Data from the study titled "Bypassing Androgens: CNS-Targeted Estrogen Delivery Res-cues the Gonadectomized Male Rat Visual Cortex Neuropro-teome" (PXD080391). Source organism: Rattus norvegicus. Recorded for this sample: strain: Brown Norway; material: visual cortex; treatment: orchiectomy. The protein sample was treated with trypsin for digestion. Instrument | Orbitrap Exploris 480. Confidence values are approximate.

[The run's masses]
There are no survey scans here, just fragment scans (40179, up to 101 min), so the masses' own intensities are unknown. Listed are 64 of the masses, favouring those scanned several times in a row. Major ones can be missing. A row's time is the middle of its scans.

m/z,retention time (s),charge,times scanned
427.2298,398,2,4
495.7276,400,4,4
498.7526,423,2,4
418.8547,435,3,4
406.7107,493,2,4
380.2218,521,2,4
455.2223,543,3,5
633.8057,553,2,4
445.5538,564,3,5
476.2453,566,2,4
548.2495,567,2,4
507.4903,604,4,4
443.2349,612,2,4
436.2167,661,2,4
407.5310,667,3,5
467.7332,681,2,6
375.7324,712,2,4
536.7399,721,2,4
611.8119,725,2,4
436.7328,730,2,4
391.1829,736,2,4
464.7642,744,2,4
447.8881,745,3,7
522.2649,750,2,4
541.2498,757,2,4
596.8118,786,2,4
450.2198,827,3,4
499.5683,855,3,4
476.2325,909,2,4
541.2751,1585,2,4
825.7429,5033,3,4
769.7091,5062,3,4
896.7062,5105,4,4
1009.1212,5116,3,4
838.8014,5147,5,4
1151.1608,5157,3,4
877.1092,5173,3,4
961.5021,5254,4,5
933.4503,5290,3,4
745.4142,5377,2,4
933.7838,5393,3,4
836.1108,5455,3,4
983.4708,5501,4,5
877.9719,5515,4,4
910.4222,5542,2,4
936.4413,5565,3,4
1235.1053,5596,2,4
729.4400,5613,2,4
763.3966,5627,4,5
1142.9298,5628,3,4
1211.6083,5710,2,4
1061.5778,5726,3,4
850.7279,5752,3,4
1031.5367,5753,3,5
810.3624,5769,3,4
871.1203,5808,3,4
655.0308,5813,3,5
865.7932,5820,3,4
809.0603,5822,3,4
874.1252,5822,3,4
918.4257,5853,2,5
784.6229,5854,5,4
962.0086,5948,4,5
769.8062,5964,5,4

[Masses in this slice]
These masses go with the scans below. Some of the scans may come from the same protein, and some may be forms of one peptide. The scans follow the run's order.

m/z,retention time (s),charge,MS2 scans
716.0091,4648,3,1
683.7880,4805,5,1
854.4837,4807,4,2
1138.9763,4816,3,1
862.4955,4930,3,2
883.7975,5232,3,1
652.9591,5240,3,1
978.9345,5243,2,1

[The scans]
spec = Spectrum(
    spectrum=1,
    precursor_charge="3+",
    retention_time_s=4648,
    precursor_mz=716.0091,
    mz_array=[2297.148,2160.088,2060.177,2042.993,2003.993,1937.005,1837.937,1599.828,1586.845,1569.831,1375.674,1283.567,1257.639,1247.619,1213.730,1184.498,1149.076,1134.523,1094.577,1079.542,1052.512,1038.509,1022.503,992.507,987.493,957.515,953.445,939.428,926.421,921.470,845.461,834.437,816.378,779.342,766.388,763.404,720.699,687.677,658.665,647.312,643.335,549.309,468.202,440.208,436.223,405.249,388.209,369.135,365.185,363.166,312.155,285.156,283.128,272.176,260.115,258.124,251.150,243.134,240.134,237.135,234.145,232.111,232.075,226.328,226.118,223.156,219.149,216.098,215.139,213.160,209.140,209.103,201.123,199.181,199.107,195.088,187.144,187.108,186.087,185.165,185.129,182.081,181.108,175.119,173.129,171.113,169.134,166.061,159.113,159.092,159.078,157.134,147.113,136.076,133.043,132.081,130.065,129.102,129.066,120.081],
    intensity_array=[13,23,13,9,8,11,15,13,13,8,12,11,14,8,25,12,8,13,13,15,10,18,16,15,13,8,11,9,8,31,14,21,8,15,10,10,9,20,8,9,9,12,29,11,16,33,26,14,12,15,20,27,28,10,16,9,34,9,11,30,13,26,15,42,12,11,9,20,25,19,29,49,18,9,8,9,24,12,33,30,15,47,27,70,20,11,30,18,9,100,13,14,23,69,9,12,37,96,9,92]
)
Assignments:
y1-H2O 129.102
imm. F 120.081
b2 186.087
y9 921.470
b3 285.156
y1 147.113
y8 834.437
y4 436.223
y11 1079.542
y10 992.507
y2 234.145
y3 365.185
y5 549.309
y7 763.404
b6 647.312
Candidates, best first: {"NAVSQFVSSM[Oxidation]SASADVLAMSK": 0.99}

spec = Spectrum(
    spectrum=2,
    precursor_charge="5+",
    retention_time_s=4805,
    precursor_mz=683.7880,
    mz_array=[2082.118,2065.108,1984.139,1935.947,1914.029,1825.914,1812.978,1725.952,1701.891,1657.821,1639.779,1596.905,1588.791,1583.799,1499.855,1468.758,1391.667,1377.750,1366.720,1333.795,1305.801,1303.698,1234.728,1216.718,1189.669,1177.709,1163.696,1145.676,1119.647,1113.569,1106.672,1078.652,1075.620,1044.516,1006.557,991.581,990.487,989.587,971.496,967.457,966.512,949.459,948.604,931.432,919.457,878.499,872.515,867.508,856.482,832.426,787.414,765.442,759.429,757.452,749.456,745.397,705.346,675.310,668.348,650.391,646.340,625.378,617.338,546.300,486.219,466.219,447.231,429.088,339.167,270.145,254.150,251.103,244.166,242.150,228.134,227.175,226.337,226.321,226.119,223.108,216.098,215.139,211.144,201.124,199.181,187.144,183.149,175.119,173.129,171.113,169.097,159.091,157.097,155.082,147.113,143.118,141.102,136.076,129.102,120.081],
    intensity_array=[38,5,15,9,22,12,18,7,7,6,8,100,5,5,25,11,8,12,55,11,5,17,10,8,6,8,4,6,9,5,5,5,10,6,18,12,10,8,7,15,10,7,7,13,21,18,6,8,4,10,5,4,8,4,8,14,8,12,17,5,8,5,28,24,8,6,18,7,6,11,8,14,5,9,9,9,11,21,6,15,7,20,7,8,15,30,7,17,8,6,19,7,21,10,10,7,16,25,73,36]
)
Assignments:
y13 1596.905
a2 129.102
y18 2082.118
imm. F 120.081
y12 1499.855
y16 1914.029
b2 157.097
y15 1812.978
y1 175.119
PAT internal 270.145
b14 1333.795
b13 1234.728
y8 1075.620
GAL internal 242.150
b3 228.134
PATSE internal 486.219
b13-H2O 1216.718
y14 1725.952
b10 948.604
b12-H2O 1145.676
b7 625.378
y18-NH3 2065.108
a14 1305.801
b26+++ 856.482
b12 1163.696
Candidates, best first: {"GVAGALRPLLQSAVPATSEPPVLDVKRPFLC[Carbamidomethyl]R": 0.90}
Another precursor seems to contribute: LGNDFMGLTLASSQAVSNAR [z=3] - b2 171.113, y4 447.231, y5 546.300, y6 617.338, y7 745.397, y8 832.426, y9 919.457

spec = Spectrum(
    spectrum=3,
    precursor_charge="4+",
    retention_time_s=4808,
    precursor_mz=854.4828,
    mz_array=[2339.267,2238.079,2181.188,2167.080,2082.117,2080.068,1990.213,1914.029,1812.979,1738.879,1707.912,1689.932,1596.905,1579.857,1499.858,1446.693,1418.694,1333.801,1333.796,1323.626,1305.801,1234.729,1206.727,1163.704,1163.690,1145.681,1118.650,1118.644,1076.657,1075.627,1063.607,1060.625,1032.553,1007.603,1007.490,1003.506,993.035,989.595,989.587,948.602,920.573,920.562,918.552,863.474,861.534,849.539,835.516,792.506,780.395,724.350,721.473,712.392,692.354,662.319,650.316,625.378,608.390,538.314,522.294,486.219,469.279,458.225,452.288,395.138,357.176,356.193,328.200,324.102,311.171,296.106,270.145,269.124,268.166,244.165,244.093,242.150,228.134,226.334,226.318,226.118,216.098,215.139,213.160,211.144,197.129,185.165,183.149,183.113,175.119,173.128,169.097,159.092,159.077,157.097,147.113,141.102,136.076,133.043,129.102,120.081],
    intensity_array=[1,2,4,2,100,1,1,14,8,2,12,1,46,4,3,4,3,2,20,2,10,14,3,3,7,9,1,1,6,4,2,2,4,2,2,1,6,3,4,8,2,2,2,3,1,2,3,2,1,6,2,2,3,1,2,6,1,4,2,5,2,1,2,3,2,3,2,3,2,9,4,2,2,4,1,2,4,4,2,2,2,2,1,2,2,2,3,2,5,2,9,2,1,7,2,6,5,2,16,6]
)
Same neutral mass as scan 2, in a different charge state and at about the same time. Recurring here: scan 2's b14, y1, y8, y12, y13, y15, y16 and y18.
Assignments:
y18 2082.117
y13 1596.905
b14 1333.796
a2 129.102
b13 1234.729
y16 1914.029
a14 1305.801
PA internal 169.097
b12-H2O 1145.681
y15 1812.979
b10 948.602
b12 1163.690
b2 157.097
b7 625.378
y17++ 993.035
b11 1076.657
imm. F 120.081
PA-CO internal 141.102
y1 175.119
PATSE internal 486.219
PAT internal 270.145
y8 1075.627
y18-H2O++ 1032.553
b3 228.134
y8++ 538.314
y19 2181.188
b9 835.516
y14++ 863.474
y5 692.354
PL-CO internal 183.149
y12 1499.858
b5 356.193
a13 1206.727
QS internal 216.098
PL internal 211.144
PPVLD internal 522.294
PLLQ internal 452.288
VL-CO internal 185.165
imm. C(cam) 133.043
b6 469.279
VP internal 197.129
PATS internal 357.176
LQ internal 242.150
a5 328.200
AVP internal 268.166
SA internal 159.077
VL internal 213.160
y21 2339.267
Candidates, best first: {"GVAGALRPLLQSAVPATSEPPVLDVKRPFLC[Carbamidomethyl]R": 0.99}

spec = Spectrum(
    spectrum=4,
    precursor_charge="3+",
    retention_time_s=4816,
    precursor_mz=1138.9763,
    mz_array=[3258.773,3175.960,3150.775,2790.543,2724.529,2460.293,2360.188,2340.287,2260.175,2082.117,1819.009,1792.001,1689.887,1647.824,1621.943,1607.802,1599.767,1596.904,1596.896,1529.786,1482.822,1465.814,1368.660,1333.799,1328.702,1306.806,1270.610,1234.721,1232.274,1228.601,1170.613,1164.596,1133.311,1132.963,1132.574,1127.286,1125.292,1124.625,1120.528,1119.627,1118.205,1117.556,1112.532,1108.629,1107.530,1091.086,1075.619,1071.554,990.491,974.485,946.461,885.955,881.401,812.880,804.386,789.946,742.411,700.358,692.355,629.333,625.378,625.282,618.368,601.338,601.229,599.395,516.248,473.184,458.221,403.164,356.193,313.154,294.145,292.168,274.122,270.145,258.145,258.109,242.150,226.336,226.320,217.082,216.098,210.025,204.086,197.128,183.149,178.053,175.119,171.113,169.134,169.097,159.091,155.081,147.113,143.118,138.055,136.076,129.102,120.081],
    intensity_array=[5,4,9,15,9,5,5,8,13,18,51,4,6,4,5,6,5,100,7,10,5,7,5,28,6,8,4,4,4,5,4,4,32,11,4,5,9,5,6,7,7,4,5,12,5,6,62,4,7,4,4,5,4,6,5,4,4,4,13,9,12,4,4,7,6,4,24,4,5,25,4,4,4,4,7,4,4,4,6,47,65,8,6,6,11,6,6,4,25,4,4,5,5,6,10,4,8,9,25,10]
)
Same neutral mass as scan 2, at another charge and at about the same time. The peaks in common include that scan's b7, b13, b14, y1, y8, y13 and y18.
Assignments:
y13 1596.904
y8 1075.619
b19 1819.009
b14 1333.799
a2 129.102
y1 175.119
y18 2082.117
y25 2790.543
y5 692.355
b7 625.378
precursor-H2O+++ 1132.963
imm. F 120.081
b24 2340.287
SE internal 217.082
LC[Carbamidomethyl] internal 274.122
VP internal 197.128
QS internal 216.098
y19++ 1091.086
LQ internal 242.150
y12-NH3 1482.822
PA internal 169.097
y13-H2O++ 789.946
VA internal 171.113
VA-CO internal 143.118
SAV internal 258.145
b5 356.193
PAT internal 270.145
b13 1234.721
VP-CO internal 169.134
Candidates, best first: {"GVAGALRPLLQSAVPATSEPPVLDVKRPFLC[Carbamidomethyl]R": 0.90}

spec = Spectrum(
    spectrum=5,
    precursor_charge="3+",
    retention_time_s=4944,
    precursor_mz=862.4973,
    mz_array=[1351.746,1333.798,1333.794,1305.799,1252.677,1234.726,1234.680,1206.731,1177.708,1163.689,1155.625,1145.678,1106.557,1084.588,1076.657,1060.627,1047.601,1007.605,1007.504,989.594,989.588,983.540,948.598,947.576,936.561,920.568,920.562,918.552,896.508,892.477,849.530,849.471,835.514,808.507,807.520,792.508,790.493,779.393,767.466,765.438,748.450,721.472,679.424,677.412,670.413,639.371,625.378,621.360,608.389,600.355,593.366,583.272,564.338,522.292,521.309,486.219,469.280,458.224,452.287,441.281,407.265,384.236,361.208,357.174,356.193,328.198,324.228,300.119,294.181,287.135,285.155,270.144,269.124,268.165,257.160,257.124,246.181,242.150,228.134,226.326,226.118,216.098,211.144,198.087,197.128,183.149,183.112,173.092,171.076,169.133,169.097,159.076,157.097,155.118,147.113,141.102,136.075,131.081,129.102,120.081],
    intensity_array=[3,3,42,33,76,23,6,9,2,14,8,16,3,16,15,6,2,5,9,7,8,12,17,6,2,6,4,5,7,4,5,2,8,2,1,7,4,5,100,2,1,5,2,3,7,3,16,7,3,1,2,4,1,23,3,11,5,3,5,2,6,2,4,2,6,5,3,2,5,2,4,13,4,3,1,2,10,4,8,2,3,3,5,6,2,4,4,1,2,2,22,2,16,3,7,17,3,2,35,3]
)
Compared with scan 3, this peptide measures about 829.43 Da lighter. Shared peaks include that scan's b6, b7, b9, b10, b11, b12, b13 and b14. Moved by the same mass: scan 3's y12 to 670.413 (y6 here), y13 to 767.466 (y7 here), y15 to 983.540 (y9 here), y16 to 1084.588 (y10 here), y18 to 1252.677 (y12 here).
Assignments:
y7 767.466
y12 1252.677
b14 1333.794
a2 129.102
a14 1305.799
b13 1234.726
PPVLD internal 522.292
PA internal 169.097
PA-CO internal 141.102
b10 948.598
b12-H2O 1145.678
y10 1084.588
b2 157.097
b7 625.378
b11 1076.657
b12 1163.689
PAT internal 270.144
y9 983.540
PATSE internal 486.219
y2 246.181
a13 1206.731
b3 228.134
b9 835.514
y11 1155.625
y1 147.113
y6 670.413
PPVLDV internal 621.360
y8 896.508
b5 356.193
QS-H2O internal 198.087
PPVL internal 407.265
a5 328.198
PL internal 211.144
PPV internal 294.181
b6 469.280
PLLQ internal 452.287
PL-CO internal 183.149
LQ internal 242.150
PATSEP internal 583.272
y3 361.208
QSA-H2O internal 269.124
b4 285.155
y13 1351.746
QS internal 216.098
PLL internal 324.228
AVP internal 268.165
PATS internal 357.174
VP-CO internal 169.133
SA internal 159.076
VP internal 197.128
QSA internal 287.135
y7++ 384.236
a6 441.281
SA-CO internal 131.081
a9 807.520
a4 257.160
AT internal 173.092
Candidates, best first: {"GVAGALRPLLQSAVPATSEPPVLDVK": 0.99}

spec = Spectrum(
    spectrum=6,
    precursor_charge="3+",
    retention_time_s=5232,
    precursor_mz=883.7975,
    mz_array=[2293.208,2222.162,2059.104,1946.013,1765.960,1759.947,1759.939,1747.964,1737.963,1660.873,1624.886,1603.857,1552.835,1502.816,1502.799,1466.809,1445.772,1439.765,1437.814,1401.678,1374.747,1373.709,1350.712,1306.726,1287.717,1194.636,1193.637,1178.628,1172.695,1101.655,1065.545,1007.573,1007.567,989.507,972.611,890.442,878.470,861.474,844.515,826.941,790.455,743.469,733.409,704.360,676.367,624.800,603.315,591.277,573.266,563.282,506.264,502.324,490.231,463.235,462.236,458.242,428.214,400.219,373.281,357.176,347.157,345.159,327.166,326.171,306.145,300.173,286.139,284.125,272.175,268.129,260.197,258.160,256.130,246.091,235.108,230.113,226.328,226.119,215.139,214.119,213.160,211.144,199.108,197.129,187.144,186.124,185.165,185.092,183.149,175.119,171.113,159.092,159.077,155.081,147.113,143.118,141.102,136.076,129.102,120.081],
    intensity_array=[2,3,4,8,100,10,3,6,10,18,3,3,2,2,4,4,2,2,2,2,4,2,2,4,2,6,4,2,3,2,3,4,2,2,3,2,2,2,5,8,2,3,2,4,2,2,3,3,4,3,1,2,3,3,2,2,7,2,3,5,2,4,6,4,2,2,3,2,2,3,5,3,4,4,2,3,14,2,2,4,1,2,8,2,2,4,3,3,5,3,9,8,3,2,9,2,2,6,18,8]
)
Assignments:
y17 1660.873
y1-H2O 129.102
y18 1759.947
a2 171.113
y1 147.113
imm. W 159.092
b2 199.108
y19 1946.013
b5 428.214
imm. Y 136.076
PSAA internal 327.166
y8 844.515
b4 357.176
y2 260.197
b7 704.360
b6-H2O 573.266
y13 1374.747
y15 1502.799
y20 2059.104
PSA internal 256.130
b6 591.277
y11 1172.695
y21 2222.162
b3-H2O 268.129
y3 373.281
YLW internal 463.235
PSAAY internal 490.231
b3 286.139
SAA internal 230.113
a6 563.282
PSAAYL internal 603.315
y9 972.611
y7 743.469
y16 1603.857
b9 989.507
y10 1101.655
a7 676.367
a5 400.219
y3++ 187.144
y12 1287.717
b8 890.442
y22 2293.208
y14 1445.772
y4 502.324
AAY internal 306.145
Candidates, best first: {"TPSAAYLWVGTGASDAEKTGALELLK": 0.99}

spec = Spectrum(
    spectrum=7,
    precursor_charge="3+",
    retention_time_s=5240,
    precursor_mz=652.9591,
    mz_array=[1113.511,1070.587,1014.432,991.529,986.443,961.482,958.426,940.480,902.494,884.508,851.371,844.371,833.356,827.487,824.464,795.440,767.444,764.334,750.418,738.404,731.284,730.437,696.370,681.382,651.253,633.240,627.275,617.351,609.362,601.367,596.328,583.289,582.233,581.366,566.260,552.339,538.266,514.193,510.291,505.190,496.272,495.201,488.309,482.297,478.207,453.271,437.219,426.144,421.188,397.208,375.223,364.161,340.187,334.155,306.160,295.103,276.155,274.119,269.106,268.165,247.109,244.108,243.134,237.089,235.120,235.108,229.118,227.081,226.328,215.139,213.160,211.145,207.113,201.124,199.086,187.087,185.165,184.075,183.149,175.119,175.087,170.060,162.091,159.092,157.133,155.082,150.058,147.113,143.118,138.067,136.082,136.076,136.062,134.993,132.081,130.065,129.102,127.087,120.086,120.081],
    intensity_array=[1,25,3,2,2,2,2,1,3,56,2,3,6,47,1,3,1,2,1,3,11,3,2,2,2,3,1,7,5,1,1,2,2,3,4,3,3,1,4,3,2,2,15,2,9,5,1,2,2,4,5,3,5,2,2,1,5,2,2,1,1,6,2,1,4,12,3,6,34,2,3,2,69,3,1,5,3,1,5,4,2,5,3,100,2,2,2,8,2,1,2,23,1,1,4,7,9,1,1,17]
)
Assignments:
imm. W 159.092
imm. Y 136.076
y6 731.284
b7-H2O 833.356
LPE internal 340.187
b2 235.120
y7 844.371
y4 505.190
b8 1014.432
b5-H2O 633.240
PEH internal 364.161
b6 764.334
y1 150.058
b7 851.371
b5 651.253
PEHMS internal 582.233
PEHM internal 495.201
a8 986.443
PWDD internal 514.193
b9 1113.511
PWDDI internal 627.275
y2 237.089
Candidates, best first: {"HPWDDISYVLPEHMSM": 0.99}
Another precursor seems to contribute: SFWGPLELVEK [z=2] - y1 147.113, b2 235.108, y2 276.155, y3 375.223, b3 421.188, b4 478.207, y4 488.309, y5 617.351, y6 730.437, y7 827.487, y8 884.508, y9 1070.587

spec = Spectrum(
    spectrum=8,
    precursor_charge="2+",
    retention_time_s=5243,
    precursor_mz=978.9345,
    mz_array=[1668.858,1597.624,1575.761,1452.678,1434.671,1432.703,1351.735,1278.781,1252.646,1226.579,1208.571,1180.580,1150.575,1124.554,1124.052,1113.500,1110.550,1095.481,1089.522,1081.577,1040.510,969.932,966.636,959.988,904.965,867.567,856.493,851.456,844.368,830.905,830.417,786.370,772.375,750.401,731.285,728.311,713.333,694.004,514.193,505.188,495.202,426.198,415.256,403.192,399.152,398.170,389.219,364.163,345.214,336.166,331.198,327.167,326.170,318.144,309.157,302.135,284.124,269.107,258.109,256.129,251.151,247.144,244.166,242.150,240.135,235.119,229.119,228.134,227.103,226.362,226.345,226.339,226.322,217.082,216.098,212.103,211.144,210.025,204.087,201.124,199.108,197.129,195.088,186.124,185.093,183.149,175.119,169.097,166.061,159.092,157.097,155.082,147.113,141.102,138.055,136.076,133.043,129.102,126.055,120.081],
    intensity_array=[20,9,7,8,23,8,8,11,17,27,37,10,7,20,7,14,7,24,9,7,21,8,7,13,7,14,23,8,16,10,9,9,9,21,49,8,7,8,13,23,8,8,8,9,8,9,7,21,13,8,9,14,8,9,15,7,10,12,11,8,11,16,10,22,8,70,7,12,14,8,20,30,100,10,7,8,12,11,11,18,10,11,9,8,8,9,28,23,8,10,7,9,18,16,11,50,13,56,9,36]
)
Same neutral mass as scan 7, at another charge and at about the same time. The peaks in common include scan 7's b2, b9, y4, y6 and y7.
Assignments:
b2 235.119
imm. Y 136.076
y6 731.285
b10-H2O 1208.571
b10 1226.579
b9-H2O 1095.481
b12-H2O 1434.671
y4 505.188
PEH internal 364.163
y7 844.368
b9 1113.500
PWDD internal 514.193
imm. W 159.092
b13-H2O++ 786.370
b3-H2O 403.192
precursor-H2O++ 969.932
b12 1452.678
PEHM internal 495.202
Candidates, best first: {"HPWDDISYVLPEHMSM": 0.90}

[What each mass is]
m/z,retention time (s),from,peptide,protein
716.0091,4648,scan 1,NAVSQFVSSM[Oxidation]SASADVLAMSK,Uqcrfs1
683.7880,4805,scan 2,GVAGALRPLLQSAVPATSEPPVLDVKRPFLC[Carbamidomethyl]R,Uqcrfs1
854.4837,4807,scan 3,GVAGALRPLLQSAVPATSEPPVLDVKRPFLC[Carbamidomethyl]R,Uqcrfs1
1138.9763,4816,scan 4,GVAGALRPLLQSAVPATSEPPVLDVKRPFLC[Carbamidomethyl]R,Uqcrfs1
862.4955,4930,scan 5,GVAGALRPLLQSAVPATSEPPVLDVK,Uqcrfs1
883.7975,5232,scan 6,TPSAAYLWVGTGASDAEKTGALELLK,Gsn
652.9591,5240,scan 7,HPWDDISYVLPEHMSM,Acly
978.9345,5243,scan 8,HPWDDISYVLPEHMSM,Acly

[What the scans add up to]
- Scans 1, 2, 3, 4 and 5: 3 peptides of Cytochrome b-c1 complex subunit Rieske, mitochondrial (Uqcrfs1, P20788). These scans cover residues 21-52 and 131-151 of its 274 residues.